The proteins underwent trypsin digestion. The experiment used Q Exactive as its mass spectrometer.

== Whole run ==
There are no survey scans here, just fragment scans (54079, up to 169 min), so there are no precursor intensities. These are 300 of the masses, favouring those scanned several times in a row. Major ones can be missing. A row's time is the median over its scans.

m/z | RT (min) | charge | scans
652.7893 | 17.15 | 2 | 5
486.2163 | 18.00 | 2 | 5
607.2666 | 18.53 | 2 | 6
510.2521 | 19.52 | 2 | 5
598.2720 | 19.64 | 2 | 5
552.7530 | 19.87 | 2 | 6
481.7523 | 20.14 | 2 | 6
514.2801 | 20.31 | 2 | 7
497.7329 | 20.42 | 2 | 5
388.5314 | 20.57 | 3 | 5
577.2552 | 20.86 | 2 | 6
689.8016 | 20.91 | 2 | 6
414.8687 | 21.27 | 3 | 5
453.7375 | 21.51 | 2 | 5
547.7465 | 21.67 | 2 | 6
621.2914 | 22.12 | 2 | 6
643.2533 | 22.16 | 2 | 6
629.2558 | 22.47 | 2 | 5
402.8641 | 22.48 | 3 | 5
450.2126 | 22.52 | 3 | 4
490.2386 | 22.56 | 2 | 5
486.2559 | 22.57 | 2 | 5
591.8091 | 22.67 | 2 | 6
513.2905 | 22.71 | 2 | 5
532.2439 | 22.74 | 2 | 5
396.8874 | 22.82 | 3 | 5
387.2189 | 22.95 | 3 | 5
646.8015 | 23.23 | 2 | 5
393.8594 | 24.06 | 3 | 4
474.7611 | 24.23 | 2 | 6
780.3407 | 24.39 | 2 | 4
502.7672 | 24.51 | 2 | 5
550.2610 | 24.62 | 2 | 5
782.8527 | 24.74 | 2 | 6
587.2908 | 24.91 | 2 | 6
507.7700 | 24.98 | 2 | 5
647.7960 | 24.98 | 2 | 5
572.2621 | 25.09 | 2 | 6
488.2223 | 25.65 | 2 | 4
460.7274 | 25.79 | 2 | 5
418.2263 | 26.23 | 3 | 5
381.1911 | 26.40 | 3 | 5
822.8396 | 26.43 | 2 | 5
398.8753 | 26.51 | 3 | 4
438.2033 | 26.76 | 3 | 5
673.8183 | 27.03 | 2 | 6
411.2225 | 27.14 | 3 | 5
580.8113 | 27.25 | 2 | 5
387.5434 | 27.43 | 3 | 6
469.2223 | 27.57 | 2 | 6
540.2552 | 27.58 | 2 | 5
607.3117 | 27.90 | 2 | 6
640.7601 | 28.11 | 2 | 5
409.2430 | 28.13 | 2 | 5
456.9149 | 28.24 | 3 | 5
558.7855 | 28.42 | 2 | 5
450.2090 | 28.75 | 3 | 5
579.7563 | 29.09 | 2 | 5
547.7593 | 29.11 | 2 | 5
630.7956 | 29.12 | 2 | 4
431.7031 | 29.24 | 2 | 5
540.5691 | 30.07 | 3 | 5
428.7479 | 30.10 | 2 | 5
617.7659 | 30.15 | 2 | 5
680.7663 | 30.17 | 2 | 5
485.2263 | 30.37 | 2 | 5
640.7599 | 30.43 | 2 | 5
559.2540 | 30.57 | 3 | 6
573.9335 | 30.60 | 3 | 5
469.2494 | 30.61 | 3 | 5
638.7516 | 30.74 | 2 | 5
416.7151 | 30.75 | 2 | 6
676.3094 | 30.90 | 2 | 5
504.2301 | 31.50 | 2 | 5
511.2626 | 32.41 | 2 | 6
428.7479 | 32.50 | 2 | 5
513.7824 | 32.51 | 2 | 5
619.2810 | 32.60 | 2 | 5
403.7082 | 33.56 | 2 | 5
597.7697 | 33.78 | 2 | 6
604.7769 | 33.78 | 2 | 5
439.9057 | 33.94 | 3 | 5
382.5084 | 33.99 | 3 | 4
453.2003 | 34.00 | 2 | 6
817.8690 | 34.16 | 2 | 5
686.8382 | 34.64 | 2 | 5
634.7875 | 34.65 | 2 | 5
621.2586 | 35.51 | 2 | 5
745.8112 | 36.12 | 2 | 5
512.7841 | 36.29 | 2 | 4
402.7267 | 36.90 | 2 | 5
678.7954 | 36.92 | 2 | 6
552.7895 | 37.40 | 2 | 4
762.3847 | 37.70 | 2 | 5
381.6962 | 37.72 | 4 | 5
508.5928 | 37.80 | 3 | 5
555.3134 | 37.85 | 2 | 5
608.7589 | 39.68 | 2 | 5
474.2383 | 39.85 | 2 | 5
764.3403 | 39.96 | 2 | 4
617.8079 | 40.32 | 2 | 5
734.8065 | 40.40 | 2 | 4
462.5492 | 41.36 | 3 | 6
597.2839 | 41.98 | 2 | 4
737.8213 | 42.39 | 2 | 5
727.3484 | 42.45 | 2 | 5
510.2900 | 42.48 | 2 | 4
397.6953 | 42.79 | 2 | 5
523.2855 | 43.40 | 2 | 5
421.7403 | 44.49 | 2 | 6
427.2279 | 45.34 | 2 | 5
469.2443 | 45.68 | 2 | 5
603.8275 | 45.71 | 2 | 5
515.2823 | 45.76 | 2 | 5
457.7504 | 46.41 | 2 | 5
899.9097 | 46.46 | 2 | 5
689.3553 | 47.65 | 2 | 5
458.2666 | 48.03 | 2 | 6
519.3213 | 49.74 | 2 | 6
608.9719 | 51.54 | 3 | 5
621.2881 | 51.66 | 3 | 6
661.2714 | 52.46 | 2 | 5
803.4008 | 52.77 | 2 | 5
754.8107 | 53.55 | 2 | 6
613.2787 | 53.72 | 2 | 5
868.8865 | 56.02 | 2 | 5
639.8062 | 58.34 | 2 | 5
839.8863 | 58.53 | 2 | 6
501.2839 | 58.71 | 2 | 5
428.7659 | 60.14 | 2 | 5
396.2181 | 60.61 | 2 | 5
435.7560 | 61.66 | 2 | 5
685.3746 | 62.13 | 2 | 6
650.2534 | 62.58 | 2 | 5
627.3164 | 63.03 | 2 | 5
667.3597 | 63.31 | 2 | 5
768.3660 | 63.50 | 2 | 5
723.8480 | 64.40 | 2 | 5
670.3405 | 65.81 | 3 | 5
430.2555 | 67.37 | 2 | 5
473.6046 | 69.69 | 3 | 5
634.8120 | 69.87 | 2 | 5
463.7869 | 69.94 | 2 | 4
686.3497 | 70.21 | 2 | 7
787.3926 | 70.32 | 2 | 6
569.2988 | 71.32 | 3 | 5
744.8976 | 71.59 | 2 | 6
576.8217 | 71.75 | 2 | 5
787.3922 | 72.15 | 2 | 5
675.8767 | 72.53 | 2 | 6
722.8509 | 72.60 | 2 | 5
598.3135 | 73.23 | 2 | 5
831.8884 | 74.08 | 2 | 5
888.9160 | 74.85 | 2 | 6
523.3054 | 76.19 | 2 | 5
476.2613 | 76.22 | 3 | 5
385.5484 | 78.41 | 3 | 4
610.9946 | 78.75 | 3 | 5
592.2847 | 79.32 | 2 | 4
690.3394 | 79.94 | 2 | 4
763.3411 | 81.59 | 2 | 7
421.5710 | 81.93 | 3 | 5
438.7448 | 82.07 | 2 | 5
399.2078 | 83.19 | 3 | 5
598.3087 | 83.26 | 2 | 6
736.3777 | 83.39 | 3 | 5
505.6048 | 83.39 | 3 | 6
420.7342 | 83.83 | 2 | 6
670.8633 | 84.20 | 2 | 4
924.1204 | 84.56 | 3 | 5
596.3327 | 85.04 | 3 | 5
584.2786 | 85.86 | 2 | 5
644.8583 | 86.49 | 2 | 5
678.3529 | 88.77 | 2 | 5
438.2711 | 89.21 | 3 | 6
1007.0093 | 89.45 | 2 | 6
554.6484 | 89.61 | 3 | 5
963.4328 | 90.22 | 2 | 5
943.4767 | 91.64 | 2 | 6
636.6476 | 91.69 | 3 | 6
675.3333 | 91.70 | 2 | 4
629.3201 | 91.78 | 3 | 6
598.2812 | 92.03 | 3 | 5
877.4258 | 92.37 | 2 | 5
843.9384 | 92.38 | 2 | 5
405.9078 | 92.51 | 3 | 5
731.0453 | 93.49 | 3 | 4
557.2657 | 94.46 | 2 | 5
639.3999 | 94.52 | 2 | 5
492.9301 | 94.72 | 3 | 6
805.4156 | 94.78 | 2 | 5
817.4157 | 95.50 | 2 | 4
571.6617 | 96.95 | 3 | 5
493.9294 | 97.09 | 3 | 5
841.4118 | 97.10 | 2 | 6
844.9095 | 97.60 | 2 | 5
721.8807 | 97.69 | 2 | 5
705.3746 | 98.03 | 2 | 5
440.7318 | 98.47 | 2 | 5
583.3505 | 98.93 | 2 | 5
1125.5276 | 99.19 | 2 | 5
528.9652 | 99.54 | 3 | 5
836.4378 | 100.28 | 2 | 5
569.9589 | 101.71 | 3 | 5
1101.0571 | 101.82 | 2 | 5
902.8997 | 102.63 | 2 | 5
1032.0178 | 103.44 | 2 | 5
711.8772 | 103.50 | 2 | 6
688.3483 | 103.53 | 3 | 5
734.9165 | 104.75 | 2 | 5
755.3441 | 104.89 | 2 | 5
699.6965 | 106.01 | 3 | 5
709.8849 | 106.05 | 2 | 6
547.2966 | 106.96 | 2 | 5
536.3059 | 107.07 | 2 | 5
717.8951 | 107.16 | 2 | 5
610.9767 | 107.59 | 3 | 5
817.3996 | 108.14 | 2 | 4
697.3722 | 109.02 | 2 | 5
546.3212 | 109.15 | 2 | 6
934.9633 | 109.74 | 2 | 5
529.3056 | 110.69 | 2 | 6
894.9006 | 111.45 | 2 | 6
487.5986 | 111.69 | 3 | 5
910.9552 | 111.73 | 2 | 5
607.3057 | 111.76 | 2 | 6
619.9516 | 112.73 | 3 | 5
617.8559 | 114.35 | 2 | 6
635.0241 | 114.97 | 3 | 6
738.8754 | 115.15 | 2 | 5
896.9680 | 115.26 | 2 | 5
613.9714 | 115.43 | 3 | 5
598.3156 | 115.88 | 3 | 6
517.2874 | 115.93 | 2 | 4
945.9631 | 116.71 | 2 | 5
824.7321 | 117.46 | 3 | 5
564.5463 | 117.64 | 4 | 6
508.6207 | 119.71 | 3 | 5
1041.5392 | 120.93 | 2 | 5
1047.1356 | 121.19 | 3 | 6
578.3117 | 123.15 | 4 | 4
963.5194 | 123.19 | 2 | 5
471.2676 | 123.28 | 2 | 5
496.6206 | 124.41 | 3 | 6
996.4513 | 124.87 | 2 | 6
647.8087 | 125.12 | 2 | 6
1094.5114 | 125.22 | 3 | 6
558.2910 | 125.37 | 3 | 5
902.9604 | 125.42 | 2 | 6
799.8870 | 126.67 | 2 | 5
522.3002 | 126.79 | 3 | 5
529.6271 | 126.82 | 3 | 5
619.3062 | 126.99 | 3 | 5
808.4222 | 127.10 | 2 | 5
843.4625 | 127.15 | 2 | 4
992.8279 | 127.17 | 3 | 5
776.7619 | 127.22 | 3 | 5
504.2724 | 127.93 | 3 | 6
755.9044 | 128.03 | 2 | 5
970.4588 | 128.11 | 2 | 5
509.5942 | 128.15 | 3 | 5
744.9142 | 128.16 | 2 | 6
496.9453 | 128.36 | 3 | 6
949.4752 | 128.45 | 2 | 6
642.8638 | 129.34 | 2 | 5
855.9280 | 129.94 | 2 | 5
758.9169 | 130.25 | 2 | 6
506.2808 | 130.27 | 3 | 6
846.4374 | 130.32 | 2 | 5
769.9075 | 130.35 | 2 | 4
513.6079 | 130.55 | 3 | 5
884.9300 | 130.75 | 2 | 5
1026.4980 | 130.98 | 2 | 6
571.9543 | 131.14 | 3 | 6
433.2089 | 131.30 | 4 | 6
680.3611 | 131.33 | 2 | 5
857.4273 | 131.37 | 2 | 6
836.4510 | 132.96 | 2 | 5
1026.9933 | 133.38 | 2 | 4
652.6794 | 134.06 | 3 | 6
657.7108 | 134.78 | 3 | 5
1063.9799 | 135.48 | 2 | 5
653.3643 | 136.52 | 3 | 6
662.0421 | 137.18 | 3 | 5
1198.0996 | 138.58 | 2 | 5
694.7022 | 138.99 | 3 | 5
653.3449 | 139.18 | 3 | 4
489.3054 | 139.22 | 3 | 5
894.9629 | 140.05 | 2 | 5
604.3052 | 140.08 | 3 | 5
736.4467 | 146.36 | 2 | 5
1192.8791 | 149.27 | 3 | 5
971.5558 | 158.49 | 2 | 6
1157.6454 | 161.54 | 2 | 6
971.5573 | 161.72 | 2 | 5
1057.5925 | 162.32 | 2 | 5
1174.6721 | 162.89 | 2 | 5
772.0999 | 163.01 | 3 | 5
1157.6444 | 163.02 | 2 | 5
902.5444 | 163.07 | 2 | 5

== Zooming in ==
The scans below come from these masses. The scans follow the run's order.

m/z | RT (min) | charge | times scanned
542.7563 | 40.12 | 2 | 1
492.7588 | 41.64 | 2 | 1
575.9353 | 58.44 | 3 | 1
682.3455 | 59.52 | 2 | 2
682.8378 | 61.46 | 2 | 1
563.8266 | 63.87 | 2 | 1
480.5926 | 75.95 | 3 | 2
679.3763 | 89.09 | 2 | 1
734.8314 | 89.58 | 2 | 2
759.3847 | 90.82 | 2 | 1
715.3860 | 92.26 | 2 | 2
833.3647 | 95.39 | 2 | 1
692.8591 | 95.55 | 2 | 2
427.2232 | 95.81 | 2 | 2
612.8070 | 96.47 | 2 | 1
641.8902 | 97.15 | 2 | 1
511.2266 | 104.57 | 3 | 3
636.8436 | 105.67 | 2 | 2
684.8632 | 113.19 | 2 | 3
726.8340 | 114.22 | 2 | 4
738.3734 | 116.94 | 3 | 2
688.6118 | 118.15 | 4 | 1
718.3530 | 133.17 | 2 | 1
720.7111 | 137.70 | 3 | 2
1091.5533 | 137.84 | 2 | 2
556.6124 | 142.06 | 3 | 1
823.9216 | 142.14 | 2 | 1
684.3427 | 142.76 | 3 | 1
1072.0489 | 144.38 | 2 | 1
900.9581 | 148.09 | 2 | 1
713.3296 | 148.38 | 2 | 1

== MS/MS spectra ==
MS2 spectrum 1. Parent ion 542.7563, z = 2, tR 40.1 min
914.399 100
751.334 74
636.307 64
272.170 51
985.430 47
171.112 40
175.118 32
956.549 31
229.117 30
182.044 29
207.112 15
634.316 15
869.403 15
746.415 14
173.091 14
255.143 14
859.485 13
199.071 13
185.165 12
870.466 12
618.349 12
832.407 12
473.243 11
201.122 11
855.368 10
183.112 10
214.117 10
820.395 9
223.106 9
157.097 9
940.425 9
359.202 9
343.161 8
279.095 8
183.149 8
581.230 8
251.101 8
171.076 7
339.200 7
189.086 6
Ions assigned:
mz,ion
175.118,y1 +R
272.170,y2 +P
359.202,y3 +S
473.243,y4 +N
636.307,y5 +Y
751.334,y6 +D
914.399,y7 +Y
985.430,y8 +A
171.112,b2 +VA
255.143,y2-NH3
251.101,internal YD-CO
279.095,internal YD
Call: VAYDYNSPR (confidence 0.99)

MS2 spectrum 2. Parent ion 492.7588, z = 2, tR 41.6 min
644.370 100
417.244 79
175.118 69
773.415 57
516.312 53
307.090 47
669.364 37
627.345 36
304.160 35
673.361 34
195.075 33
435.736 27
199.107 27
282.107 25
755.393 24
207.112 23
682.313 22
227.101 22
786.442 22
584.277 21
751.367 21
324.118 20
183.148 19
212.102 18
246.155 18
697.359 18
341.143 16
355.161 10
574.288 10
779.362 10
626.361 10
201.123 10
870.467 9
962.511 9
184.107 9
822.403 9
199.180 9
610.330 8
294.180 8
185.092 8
Ions assigned:
mz,ion
175.118,y1 +R
304.160,y2 +E
417.244,y3 +I
516.312,y4 +V
644.370,y5 +Q
773.415,y6 +E
870.467,y7 +P
435.736,y7++
212.102,b2 +NP
341.143,b3 +E
626.361,y5-H2O
627.345,y5-NH3
195.075,b2-NH3
324.118,b3-NH3
184.107,a2
199.107,internal PE-CO
227.101,internal PE
355.161,internal PEQ
Call: NPEQVIER (confidence 0.99)

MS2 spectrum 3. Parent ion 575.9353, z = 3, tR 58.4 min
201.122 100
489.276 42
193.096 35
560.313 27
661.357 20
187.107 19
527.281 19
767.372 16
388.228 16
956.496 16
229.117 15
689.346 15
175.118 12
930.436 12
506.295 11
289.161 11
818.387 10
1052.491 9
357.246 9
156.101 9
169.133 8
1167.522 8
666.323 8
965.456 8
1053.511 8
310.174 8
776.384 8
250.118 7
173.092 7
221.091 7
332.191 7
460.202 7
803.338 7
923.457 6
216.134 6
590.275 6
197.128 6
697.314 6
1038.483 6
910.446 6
Ions assigned:
mz,ion
175.118,y1 +R
289.161,y2 +N
388.228,y3 +V
489.276,y4 +T
560.313,y5 +A
661.357,y6 +T
776.384,y7 +D
923.457,y8 +F
1038.483,y9 +D
1167.522,y10 +E
229.117,b2 +DI
803.338,b7
201.122,a2
173.092,internal TA
216.134,internal SK
460.202,internal DSKE
Call: DIDSKEDFDTATVNR (confidence 0.99)

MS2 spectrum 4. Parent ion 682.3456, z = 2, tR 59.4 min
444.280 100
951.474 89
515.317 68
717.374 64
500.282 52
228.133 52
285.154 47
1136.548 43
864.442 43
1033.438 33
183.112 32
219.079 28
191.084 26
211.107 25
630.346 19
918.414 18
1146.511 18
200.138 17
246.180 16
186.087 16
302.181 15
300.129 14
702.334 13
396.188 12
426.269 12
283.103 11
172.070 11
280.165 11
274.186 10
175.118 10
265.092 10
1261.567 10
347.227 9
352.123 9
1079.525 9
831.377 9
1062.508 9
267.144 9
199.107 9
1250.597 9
Ions assigned:
mz,ion
246.180,y2 +VK
347.227,y3 +T
444.280,y4 +P
515.317,y5 +A
630.346,y6 +D
717.374,y7 +S
864.442,y8 +F
951.474,y9 +S
1079.525,y10 +Q
1136.548,y11 +G
1250.597,y12 +N
228.133,b2 +LN
285.154,b3 +G
426.269,y4-H2O
1062.508,y10-NH3
211.107,b2-NH3
267.144,b3-H2O
396.188,b4-NH3
200.138,a2
172.070,internal NG
186.087,internal GQ
199.107,internal PT
300.129,internal NGQ
Call: LNGQSFSDAPTVK (confidence 0.99)

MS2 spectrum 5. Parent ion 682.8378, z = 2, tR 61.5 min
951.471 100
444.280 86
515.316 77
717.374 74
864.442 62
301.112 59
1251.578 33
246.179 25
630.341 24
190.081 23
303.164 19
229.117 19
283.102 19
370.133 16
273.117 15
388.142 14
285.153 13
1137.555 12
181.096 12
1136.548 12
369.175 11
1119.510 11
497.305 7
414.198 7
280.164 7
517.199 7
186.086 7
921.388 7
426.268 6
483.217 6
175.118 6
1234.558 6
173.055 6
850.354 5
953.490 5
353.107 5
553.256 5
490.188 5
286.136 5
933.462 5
Against scan 4, this peptide measures about 0.98 Da heavier. Recurring here: that scan's y2, y4, y5, y6, y7, y8, y9 and y11. Shifted by that mass: that scan's b2 to 229.117, b3 to 286.136, y12 to 1251.578.
Ions assigned:
mz,ion
246.179,y2 +VK
444.280,y4 +PT
515.316,y5 +A
630.341,y6 +D
717.374,y7 +S
864.442,y8 +F
951.471,y9 +S
1136.548,y11 +GQ
1251.578,y12 +N[+0.9840]
229.117,b2 +LN[+0.9840]
286.136,b3 +G
414.198,b4 +Q
850.354,b8
921.388,b9 +A
426.268,y4-H2O
497.305,y5-H2O
933.462,y9-H2O
1234.558,y12-NH3
483.217,b5-H2O
173.055,internal N[+0.9840]G
186.086,internal GQ
273.117,internal GQS
301.112,internal N[+0.9840]GQ
388.142,internal N[+0.9840]GQS
1137.555,y11 13C
Call: LN[+0.9840]GQSFSDAPTVK (confidence 0.99)

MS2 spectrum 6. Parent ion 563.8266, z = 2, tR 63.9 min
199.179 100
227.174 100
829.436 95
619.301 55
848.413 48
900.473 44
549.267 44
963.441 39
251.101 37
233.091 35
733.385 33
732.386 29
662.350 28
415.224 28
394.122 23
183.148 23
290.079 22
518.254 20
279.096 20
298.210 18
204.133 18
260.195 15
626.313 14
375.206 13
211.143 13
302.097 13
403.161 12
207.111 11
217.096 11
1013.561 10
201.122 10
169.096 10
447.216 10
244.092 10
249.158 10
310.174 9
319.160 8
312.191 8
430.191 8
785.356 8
Ions assigned:
mz,ion
204.133,y2 +GK
319.160,y3 +D
447.216,y4 +Q
518.254,y5 +A
619.301,y6 +T
732.386,y7 +L
829.436,y8 +P
415.224,y8++
900.473,y9 +A
1013.561,y10 +L
227.174,b2 +IL
298.210,b3 +A
430.191,y4-NH3
199.179,a2
169.096,internal AP
183.148,internal PL-CO
211.143,internal PL
244.092,internal QD
312.191,internal PLT
626.313,internal PLTAQD
Call: ILAPLTAQDGK (confidence 0.99)

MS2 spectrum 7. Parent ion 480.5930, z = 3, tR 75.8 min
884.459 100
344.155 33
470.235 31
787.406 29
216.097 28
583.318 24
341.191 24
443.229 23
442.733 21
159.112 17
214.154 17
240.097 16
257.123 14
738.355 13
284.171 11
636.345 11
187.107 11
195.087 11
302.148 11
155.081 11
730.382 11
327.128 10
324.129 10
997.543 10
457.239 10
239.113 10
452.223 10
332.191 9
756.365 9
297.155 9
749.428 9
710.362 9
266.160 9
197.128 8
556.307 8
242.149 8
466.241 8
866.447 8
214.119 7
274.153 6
Ions assigned:
mz,ion
284.171,y2 +HK
341.191,y3 +G
470.235,y4 +E
583.318,y5 +I
730.382,y6 +F
787.406,y7 +G
884.459,y8 +P
442.733,y8++
997.543,y9 +L
187.107,b2 +VS
556.307,b5 +QQL
266.160,y2-H2O
452.223,y4-H2O
866.447,y8-H2O
297.155,b3-H2O
159.112,a2
155.081,internal PG
195.087,internal GH
214.154,internal QL-CO
216.097,internal SQ
242.149,internal QL
257.123,internal QQ
302.148,internal PGF
324.129,internal EGH
344.155,internal SQQ
457.239,internal SQQL
Call: VSQQLPGFIEGHK (confidence 0.99)

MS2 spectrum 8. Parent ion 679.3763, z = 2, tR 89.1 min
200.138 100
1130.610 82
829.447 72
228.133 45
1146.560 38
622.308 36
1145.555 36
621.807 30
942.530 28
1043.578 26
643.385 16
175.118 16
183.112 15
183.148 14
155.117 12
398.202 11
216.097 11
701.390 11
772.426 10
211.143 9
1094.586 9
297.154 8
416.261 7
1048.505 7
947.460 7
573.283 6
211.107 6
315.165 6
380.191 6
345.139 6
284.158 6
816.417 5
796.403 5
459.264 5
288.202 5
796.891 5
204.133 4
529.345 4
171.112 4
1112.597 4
Ions assigned:
mz,ion
175.118,y1 +R
288.202,y2 +I
416.261,y3 +Q
529.345,y4 +I
643.385,y5 +N
772.426,y6 +E
829.447,y7 +G
942.530,y8 +L
1043.578,y9 +T
1130.610,y10 +S
228.133,b2 +NI
315.165,b3 +S
1112.597,y10-H2O
211.107,b2-NH3
297.154,b3-H2O
398.202,b4-H2O
200.138,a2
171.112,internal LG
Call: NISTLGENIQIR (confidence 0.99)

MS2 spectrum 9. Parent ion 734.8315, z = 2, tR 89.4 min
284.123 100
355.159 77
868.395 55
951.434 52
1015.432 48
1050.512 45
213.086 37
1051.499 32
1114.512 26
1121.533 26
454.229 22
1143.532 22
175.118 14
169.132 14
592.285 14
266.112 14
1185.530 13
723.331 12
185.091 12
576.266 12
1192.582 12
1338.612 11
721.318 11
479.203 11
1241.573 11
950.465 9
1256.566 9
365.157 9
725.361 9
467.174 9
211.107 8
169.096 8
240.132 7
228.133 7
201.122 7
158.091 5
Ions assigned:
mz,ion
175.118,y1 +R
365.157,y3 +SC
479.203,y4 +N
592.285,y5 +I
721.318,y6 +E
868.395,y7 +F
1015.432,y8 +M[+15.9949]
1114.512,y9 +V
1185.530,y10 +A
1256.566,y11 +A
213.086,b2 +DP
284.123,b3 +A
355.159,b4 +A
454.229,b5 +V
158.091,y1-NH3
951.434,y8-CH4SO
1121.533,y10-CH4SO
266.112,b3-H2O
185.091,a2
169.096,internal PA
228.133,internal IN
240.132,internal PAA
Call: DPAAVM[+15.9949]FEINSCR (confidence 0.99)

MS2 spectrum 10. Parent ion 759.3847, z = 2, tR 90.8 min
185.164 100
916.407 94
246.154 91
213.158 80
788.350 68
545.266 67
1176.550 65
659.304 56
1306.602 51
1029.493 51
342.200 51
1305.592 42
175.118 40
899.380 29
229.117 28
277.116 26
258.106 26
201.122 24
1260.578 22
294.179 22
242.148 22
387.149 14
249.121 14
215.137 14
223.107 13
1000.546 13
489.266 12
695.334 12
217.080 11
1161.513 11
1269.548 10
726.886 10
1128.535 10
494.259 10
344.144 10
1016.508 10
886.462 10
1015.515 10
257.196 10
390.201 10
Ions assigned:
mz,ion
175.118,y1 +R
246.154,y2 +A
545.266,y5 +PSD
659.304,y6 +N
788.350,y7 +E
916.407,y8 +Q
1029.493,y9 +L
1176.550,y10 +F
1305.592,y11 +E
213.158,b2 +LV
342.200,b3 +E
489.266,b4 +F
899.380,y8-NH3
185.164,a2
201.122,internal VE-CO
229.117,internal VE
242.148,internal LQ
249.121,internal EF-CO
258.106,internal QE
277.116,internal EF
390.201,internal EFL
1306.602,y11 13C
Call: LVEFLQENPSDAR (confidence 0.99)

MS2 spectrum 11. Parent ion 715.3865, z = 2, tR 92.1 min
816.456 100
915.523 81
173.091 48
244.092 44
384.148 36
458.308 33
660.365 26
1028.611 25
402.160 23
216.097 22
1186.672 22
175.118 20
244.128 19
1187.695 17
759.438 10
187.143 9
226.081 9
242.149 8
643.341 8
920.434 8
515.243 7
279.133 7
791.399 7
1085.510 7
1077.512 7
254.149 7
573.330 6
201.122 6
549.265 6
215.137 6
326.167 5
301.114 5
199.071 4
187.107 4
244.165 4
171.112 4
Ions assigned:
mz,ion
175.118,y1 +R
458.308,y4 +GII
573.330,y5 +D
660.365,y6 +S
759.438,y7 +V
816.456,y8 +G
915.523,y9 +V
1028.611,y10 +I
1186.672,y12 +GT
244.092,b2 +NE
301.114,b3 +G
402.160,b4 +T
515.243,b5 +I
643.341,y6-NH3
226.081,b2-H2O
384.148,b4-H2O
216.097,a2
171.112,internal GI
187.107,internal VS
187.143,internal TI-CO
215.137,internal TI
244.128,internal GVS
Call: NEGTIVGVSDGIIR (confidence 0.99)

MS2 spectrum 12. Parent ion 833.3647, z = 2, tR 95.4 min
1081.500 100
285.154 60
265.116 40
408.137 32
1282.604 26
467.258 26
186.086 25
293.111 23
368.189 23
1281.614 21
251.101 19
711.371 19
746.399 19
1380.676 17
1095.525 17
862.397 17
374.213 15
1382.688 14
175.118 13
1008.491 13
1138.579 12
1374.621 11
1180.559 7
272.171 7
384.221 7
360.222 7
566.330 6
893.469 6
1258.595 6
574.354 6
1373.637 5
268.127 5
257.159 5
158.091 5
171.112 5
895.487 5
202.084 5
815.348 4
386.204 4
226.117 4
Ions assigned:
mz,ion
360.222,y3 +NVK
574.354,y5 +TL
746.399,y7 +GD
893.469,y8 +F
1008.491,y9 +D
1095.525,y10 +S
1258.595,y11 +Y
293.111,b2 +YE
408.137,b3 +D
265.116,a2
Call: YEDYSDFGDTLNVK (confidence 0.99)

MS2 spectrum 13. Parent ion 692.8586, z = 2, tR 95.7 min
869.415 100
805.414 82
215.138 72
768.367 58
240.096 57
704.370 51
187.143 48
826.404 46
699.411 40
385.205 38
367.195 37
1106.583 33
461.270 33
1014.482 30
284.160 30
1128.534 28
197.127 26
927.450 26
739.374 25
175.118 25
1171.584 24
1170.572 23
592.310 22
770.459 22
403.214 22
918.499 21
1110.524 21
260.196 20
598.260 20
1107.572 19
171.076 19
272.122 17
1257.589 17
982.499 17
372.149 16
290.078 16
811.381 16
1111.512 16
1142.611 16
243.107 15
Ions assigned: none made
Call: no peptide assigned

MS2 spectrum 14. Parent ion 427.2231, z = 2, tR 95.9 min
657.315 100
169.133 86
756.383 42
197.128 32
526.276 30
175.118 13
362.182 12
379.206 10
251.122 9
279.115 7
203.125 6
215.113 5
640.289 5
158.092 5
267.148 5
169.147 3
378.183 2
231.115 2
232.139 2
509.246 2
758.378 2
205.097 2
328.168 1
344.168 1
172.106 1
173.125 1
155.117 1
Ions assigned:
mz,ion
175.118,y1 +R
232.139,y2 +G
379.206,y3 +F
526.276,y4 +F
657.315,y5 +M
756.383,y6 +V
197.128,b2 +PV
328.168,b3 +M
158.092,y1-NH3
215.113,y2-NH3
362.182,y3-NH3
509.246,y4-NH3
640.289,y5-NH3
169.133,a2
205.097,internal FG
231.115,internal VM
251.122,internal MF-CO
279.115,internal MF
378.183,internal VMF
Call: PVMFFGR (confidence 0.99)

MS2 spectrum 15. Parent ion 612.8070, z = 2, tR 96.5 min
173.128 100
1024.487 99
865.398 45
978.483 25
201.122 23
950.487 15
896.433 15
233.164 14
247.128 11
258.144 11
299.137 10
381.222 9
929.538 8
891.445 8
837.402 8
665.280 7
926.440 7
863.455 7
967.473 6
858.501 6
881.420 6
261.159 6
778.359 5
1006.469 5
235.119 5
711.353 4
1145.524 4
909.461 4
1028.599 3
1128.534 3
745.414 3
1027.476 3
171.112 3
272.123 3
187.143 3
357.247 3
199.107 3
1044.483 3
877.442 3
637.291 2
Ions assigned:
mz,ion
247.128,y2 +VE
711.353,y6
896.433,y8 +GQ
967.473,y9 +A
1024.487,y10 +G
201.122,b2 +TV
258.144,b3 +G
865.398,b9
978.483,b10 +I
1006.469,y10-H2O
173.128,a2
837.402,a9
950.487,a10
Call: TVGAGQVTEIVE with a sodium ion in place of a proton (+21.982 Da) (unlocalised) (confidence 0.90)

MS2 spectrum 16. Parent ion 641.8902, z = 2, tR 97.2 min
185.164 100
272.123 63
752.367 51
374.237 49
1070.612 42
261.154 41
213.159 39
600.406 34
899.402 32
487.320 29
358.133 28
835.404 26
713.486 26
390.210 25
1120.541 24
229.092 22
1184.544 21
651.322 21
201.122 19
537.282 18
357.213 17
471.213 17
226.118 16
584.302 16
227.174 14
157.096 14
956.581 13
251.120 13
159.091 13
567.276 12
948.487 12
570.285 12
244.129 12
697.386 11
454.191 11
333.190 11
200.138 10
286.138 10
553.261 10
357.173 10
Ions assigned:
mz,ion
261.154,y3 +GGK
374.237,y4 +I
487.320,y5 +L
600.406,y6 +L
357.213,b3 +VEK
244.129,y3-NH3
201.122,a2
Call: VEKPEVLLIGGK via the M+1 peak (confidence 0.60); or IIDNLQIVINK (confidence 0.15)
The evidence is split between these peptides.

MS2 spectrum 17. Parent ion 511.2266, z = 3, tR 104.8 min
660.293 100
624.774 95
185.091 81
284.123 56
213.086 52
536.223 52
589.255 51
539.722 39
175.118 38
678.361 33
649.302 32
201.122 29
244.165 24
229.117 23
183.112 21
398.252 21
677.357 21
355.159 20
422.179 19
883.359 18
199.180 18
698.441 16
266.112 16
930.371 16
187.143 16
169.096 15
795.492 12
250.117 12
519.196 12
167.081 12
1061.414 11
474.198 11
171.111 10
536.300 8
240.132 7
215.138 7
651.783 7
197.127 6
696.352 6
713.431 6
Against scan 9, the neutral mass is about 63.01 Da heavier. Recurring here: scan 9's b2, b3, b4 and y1.
Ions assigned:
mz,ion
175.118,y1 +R
422.179,y3 +SC[+57.0215]
536.223,y4 +N
649.302,y5 +I
474.198,y7++ +FE[+21.9819]
539.722,y8++ +M
589.255,y9++ +V
624.774,y10++ +A
660.293,y11++ +A
213.086,b2 +DP
284.123,b3 +A
355.159,b4 +A
883.359,b8
519.196,y4-NH3
930.371,y7-NH3
1061.414,y8-NH3
651.783,y11-NH3++
266.112,b3-H2O
185.091,a2
169.096,internal PA
171.111,internal AV
240.132,internal PAA
Call: DPAAVMFEINSC[+57.0215]R + a sodium ion in place of a proton (+21.982 Da) (site open) (confidence 0.90)

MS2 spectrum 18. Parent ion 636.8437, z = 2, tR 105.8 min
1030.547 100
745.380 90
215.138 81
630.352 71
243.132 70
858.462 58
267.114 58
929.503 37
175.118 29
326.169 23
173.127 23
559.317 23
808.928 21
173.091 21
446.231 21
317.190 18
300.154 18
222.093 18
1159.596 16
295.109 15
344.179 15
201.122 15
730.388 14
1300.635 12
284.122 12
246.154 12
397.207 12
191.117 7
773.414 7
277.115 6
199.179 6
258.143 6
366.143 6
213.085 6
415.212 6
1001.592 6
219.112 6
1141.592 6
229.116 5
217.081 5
Ions assigned:
mz,ion
175.118,y1 +R
246.154,y2 +A
317.190,y3 +A
446.231,y4 +E
559.317,y5 +L
630.352,y6 +A
745.380,y7 +D
858.462,y8 +L
929.503,y9 +A
1030.547,y10 +T
1159.596,y11 +E
243.132,b2 +IE
344.179,b3 +T
415.212,b4 +A
326.169,b3-H2O
397.207,b4-H2O
215.138,a2
173.091,internal TA
201.122,internal LD-CO
229.116,internal LD
300.154,internal ALD
Call: IETALDALEAAR (confidence 0.99)

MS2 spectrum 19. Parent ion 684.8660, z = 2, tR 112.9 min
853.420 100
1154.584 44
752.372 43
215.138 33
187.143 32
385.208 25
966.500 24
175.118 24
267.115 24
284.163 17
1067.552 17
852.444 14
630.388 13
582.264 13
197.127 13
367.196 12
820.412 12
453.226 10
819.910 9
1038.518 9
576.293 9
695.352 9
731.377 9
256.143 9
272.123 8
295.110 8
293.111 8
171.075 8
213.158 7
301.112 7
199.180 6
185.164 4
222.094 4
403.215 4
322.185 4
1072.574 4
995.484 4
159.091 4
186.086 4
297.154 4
Ions assigned:
mz,ion
175.118,y1 +R
322.185,y2 +F
453.226,y3 +M
695.352,y5 +VE[+14.0157]
752.372,y6 +G
853.420,y7 +T
966.500,y8 +I
1067.552,y9 +T
1154.584,y10 +S
215.138,b2 +LT
403.215,b4 +ST
197.127,b2-H2O
385.208,b4-H2O
187.143,a2
Call: LTSTITGVE[+14.0157]MFR (confidence 0.65)

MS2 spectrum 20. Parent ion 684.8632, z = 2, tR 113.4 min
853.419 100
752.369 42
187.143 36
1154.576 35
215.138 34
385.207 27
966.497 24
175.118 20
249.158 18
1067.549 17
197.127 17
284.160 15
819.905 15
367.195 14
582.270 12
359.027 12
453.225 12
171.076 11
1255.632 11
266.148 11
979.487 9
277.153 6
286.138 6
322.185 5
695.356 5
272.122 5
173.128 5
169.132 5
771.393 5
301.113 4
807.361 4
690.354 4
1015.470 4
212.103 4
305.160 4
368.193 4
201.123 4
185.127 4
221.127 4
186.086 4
Ions assigned:
mz,ion
175.118,y1 +R
322.185,y2 +F
453.225,y3 +M
695.356,y5 +VE[+14.0157]
752.369,y6 +G
853.419,y7 +T
966.497,y8 +I
1067.549,y9 +T
1154.576,y10 +S
1255.632,y11 +T
215.138,b2 +LT
305.160,y2-NH3
197.127,b2-H2O
284.160,b3-H2O
385.207,b4-H2O
187.143,a2
Call: LTSTITGVE[+14.0157]MFR (confidence 0.45)

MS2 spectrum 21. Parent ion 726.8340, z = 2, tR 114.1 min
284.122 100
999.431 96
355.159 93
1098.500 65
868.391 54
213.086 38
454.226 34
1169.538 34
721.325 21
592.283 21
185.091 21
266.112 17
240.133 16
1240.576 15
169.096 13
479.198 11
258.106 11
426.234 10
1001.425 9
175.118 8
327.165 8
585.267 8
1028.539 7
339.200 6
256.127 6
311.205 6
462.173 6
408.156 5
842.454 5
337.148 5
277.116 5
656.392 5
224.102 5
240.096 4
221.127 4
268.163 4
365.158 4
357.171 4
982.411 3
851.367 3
Compared with scan 9, this peptide measures about 16.00 Da lighter. Recurring here: that scan's b4, b5, y1, y3, y4, y5, y6 and y7. Moved by the same mass: scan 9's y8 to 999.431, y9 to 1098.500, y10 to 1169.538, y11 to 1240.576.
Ions assigned:
mz,ion
175.118,y1 +R
365.158,y3 +SC
479.198,y4 +N
592.283,y5 +I
721.325,y6 +E
868.391,y7 +F
999.431,y8 +M
1098.500,y9 +V
1169.538,y10 +A
1240.576,y11 +A
213.086,b2 +DP
284.122,b3 +A
355.159,b4 +A
454.226,b5 +V
585.267,b6 +M
462.173,y4-NH3
851.367,y7-NH3
982.411,y8-NH3
266.112,b3-H2O
337.148,b4-H2O
185.091,a2
256.127,a3
327.165,a4
426.234,a5
169.096,internal PA
240.133,internal PAA
277.116,internal FE
339.200,internal PAAV
408.156,internal MFE
Call: DPAAVMFEINSCR (confidence 0.99)

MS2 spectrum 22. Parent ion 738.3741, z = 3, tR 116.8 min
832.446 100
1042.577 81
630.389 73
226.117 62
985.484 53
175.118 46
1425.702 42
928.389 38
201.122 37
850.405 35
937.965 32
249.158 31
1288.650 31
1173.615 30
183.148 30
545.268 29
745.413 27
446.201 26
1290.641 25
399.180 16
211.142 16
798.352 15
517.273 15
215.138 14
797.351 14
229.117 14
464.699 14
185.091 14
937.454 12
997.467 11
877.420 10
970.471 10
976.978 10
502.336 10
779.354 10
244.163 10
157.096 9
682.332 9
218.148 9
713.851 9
Ions assigned:
mz,ion
175.118,y1 +R
502.336,y4 +TLI
630.389,y6 +GA
745.413,y7 +D
832.446,y8 +S
1042.577,y10 +PI
1173.615,y11 +M
1288.650,y12 +D
1425.702,y13 +H
985.484,y18++
976.978,y18-NH3++
226.117,b3-H2O
157.096,internal PS-CO
183.148,internal PI-CO
185.091,internal PS
201.122,internal IS
211.142,internal PI
215.138,internal TL
446.201,internal PSFN
545.268,internal PSFNV
Call: GSVPSFNVHDMPISDGATLIR (confidence 0.99)

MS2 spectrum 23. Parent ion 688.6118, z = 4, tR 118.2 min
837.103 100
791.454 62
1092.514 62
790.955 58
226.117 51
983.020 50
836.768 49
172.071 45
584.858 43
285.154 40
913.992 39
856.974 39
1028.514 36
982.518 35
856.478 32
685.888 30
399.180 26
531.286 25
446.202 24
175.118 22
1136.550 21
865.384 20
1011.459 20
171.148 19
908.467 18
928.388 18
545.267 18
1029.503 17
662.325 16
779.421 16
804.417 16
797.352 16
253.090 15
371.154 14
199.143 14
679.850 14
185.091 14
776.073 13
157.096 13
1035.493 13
Ions assigned:
mz,ion
175.118,y1 +R
584.858,y11++
685.888,y13++ +SD
790.955,y15++ +PI
856.478,y16++ +M
913.992,y17++ +D
982.518,y18++ +H
804.417,y22+++
836.768,y23+++ +P
226.117,b3-H2O
446.202,internal PSFN
545.267,internal PSFNV
791.454,y15++ 13C
837.103,y23+++ 13C
856.974,y16++ 13C
983.020,y18++ 13C
Call: GSVPSFNVHDMPISDGATLIRPATLR (confidence 0.90)

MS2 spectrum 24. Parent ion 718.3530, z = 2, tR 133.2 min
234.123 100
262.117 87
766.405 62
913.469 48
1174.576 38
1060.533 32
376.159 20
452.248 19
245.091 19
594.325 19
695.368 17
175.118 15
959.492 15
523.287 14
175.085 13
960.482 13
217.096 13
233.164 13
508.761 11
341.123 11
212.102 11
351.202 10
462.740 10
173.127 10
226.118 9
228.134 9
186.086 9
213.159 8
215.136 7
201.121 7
Ions assigned:
mz,ion
351.202,y3 +GFK
452.248,y4 +T
523.287,y5 +A
594.325,y6 +A
695.368,y7 +T
766.405,y8 +A
913.469,y9 +F
1060.533,y10 +F
1174.576,y11 +N
262.117,b2 +NF
376.159,b3 +N
245.091,b2-NH3
234.123,a2
Call: NFNFFATAATGFK (confidence 0.99)

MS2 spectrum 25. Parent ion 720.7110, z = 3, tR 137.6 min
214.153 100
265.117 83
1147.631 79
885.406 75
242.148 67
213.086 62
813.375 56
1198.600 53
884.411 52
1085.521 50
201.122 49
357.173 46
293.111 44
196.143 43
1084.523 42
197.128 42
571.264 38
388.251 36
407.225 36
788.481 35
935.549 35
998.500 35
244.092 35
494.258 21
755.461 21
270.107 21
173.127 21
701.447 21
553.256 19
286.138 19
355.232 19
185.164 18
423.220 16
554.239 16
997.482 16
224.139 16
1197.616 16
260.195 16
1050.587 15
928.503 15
Ions assigned:
mz,ion
388.251,y4
701.447,y7 +TLV
788.481,y8 +S
935.549,y9 +F
1050.587,y10 +D
1147.631,y11 +P
244.092,b2 +QD
357.173,b3 +I
571.264,b5 +VD
553.256,b5-H2O
554.239,b5-NH3
242.148,internal VAA
286.138,internal DVA
355.232,internal LVAA
Call: QDIVDVAASNPDFSTLVAAVK (confidence 0.90)

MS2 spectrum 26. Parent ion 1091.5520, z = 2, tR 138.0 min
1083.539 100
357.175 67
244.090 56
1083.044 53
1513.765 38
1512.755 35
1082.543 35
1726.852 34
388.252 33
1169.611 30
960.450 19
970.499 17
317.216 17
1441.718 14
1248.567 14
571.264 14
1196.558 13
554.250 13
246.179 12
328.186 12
Compared with scan 25, this peptide measures about 21.98 Da heavier. Shared peaks include that scan's b2, b3, b5 and y4. Shifted by that mass: scan 25's y11 to 1169.611.
Ions assigned:
mz,ion
246.179,y2 +VK
317.216,y3 +A
388.252,y4 +A
1169.611,y11
1441.718,y14 +ASN
1512.755,y15 +A
1726.852,y17 +DV
244.090,b2 +QD
357.175,b3 +I
571.264,b5 +VD
1082.543,precursor-H2O++
1083.044,precursor-NH3++
328.186,internal DIV
1083.539,precursor-NH3++ 13C
1513.765,y15 13C
Call: QDIVDVAASNPDFSTLVAAVK, carrying a sodium ion in place of a proton (+21.982 Da) at an undetermined site (confidence 0.90)

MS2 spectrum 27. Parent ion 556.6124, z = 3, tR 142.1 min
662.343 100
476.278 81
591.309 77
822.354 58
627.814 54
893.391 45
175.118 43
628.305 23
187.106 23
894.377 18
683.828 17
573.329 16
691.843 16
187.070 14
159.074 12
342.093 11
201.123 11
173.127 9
Ions assigned:
mz,ion
175.118,y1 +R
476.278,y4 +SLT
591.309,y5 +D
662.343,y6 +A
627.814,y12++
691.843,y13++ +Q
187.070,b2 +AD
822.354,b8
893.391,b9 +A
159.074,a2
173.127,internal SI-CO
201.123,internal SI
Call: ADVQGSIEAIADSLTR, carrying a sodium ion in place of a proton (+21.982 Da) at an undetermined site (confidence 0.90)

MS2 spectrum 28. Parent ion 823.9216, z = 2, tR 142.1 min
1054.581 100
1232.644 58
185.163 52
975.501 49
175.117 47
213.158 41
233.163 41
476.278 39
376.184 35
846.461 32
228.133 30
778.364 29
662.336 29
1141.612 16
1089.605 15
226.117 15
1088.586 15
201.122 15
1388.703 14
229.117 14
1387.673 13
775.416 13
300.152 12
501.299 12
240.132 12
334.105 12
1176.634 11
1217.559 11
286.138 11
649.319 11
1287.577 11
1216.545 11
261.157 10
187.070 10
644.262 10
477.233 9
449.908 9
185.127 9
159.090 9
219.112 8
Ions assigned:
mz,ion
175.117,y1 +R
476.278,y4 +SLT
662.336,y6 +AD
775.416,y7 +I
846.461,y8 +A
975.501,y9 +E
1088.586,y10 +I
1232.644,y12 +GS
187.070,b2 +AD
286.138,b3 +V
300.152,internal IAD
Call: ADVQGSIEAIADSLTR via the M+1 peak (confidence 0.98)

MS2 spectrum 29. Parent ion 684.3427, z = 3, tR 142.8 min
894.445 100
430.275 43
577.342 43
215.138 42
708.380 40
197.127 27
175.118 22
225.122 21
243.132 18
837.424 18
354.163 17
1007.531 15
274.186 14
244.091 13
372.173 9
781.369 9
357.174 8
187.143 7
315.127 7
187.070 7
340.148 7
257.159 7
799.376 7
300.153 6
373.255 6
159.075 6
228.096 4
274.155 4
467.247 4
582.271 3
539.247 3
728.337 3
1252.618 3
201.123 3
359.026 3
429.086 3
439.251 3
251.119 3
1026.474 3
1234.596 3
Ions assigned:
mz,ion
175.118,y1 +R
274.186,y2 +V
373.255,y3 +V
430.275,y4 +G
577.342,y5 +F
708.380,y6 +M
837.424,y7 +E
894.445,y8 +G
1007.531,y9 +L
1252.618,y12 +SGT
243.132,b2 +EI
372.173,b3 +E
728.337,b6 +LDQ
799.376,b7 +A
257.159,y2-NH3
225.122,b2-H2O
354.163,b3-H2O
467.247,b4-H2O
582.271,b5-H2O
781.369,b7-H2O
1026.474,b10-H2O
215.138,a2
159.075,internal AS
187.070,internal GE
244.091,internal DQ
300.153,internal LGE
315.127,internal DQA
357.174,internal LDQ
Call: EIELDQASGTLGEMFGVVR (confidence 0.99)

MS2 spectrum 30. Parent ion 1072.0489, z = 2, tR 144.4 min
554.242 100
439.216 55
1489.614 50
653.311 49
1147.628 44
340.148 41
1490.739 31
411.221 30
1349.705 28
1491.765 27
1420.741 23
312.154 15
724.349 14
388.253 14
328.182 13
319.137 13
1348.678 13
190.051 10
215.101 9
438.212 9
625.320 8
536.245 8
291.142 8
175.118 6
Against scan 25, the neutral mass is about 17.03 Da lighter. Shared peaks include scan 25's y4 and y11. Shifted by that mass: scan 25's b3 to 340.148, b5 to 554.242.
Ions assigned:
mz,ion
388.253,y4
1147.628,y11
340.148,b3 +[-17.0265]-QDI
439.216,b4 +V
554.242,b5 +D
653.311,b6 +V
724.349,b7 +A
312.154,a3
411.221,a4
215.101,internal VD
328.182,internal DIV
Call: [-17.0265]-QDIVDVAASNPDFSTLVAAVK (confidence 0.90)

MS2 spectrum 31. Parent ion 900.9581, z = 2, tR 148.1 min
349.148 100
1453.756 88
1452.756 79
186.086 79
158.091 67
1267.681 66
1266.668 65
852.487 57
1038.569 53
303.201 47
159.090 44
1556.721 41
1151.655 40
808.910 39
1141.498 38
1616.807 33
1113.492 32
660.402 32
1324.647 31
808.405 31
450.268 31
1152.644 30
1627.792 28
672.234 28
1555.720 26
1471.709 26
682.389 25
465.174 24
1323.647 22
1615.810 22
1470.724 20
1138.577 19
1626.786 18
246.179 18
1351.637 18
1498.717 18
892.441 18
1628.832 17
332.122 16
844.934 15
Ions assigned: none made
Call: unidentified

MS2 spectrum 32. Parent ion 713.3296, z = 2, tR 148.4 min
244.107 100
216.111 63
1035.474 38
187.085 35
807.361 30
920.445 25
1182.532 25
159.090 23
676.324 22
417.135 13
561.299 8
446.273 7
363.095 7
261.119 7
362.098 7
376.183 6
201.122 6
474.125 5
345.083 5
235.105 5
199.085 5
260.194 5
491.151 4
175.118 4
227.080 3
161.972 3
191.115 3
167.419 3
Ions assigned:
mz,ion
260.194,y2 +LK
446.273,y3 +W
561.299,y4 +D
676.324,y5 +D
807.361,y6 +M
920.445,y7 +L
1035.474,y8 +D
1182.532,y9 +F
244.107,b2 +GW
216.111,a2
362.098,internal MDD
376.183,internal FDL
417.135,internal DDW
159.090,Imm-W
Call: GWFDLMDDWLK (confidence 0.99)

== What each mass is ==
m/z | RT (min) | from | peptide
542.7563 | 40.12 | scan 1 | VAYDYNSPR
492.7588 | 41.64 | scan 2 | NPEQVIER
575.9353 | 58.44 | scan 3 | DIDSKEDFDTATVNR
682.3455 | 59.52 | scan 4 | LNGQSFSDAPTVK
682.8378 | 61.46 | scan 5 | LN[+0.9840]GQSFSDAPTVK
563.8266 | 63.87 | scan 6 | ILAPLTAQDGK
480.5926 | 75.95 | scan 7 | VSQQLPGFIEGHK
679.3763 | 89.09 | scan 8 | NISTLGENIQIR
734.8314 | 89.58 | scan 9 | DPAAVM[+15.9949]FEINSCR
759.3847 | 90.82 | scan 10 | LVEFLQENPSDAR
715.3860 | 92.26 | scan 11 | NEGTIVGVSDGIIR
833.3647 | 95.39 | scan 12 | YEDYSDFGDTLNVK
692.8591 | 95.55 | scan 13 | not assigned
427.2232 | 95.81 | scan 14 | PVMFFGR
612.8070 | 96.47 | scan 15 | TVGAGQVTEIVE, carrying a sodium ion in place of a proton (+21.982 Da) at an undetermined site
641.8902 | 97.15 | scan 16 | VEKPEVLLIGGK via the M+1 peak (uncertain)
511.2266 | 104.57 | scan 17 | DPAAVMFEINSC[+57.0215]R with a sodium ion in place of a proton (+21.982 Da); the site is not settled
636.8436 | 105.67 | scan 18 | IETALDALEAAR
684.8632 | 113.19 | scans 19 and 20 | LTSTITGVE[+14.0157]MFR (uncertain)
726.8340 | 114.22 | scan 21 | DPAAVMFEINSCR
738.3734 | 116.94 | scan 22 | GSVPSFNVHDMPISDGATLIR
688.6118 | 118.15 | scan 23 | GSVPSFNVHDMPISDGATLIRPATLR
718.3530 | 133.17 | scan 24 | NFNFFATAATGFK
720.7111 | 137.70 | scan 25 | QDIVDVAASNPDFSTLVAAVK
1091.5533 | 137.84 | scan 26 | QDIVDVAASNPDFSTLVAAVK + a sodium ion in place of a proton (+21.982 Da) (site open)
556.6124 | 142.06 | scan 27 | ADVQGSIEAIADSLTR, carrying a sodium ion in place of a proton (+21.982 Da) at an undetermined site
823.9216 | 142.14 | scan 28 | ADVQGSIEAIADSLTR via the M+1 peak
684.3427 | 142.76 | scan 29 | EIELDQASGTLGEMFGVVR
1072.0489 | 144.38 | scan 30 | [-17.0265]-QDIVDVAASNPDFSTLVAAVK
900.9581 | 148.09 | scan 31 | not assigned
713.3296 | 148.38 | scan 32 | GWFDLMDDWLK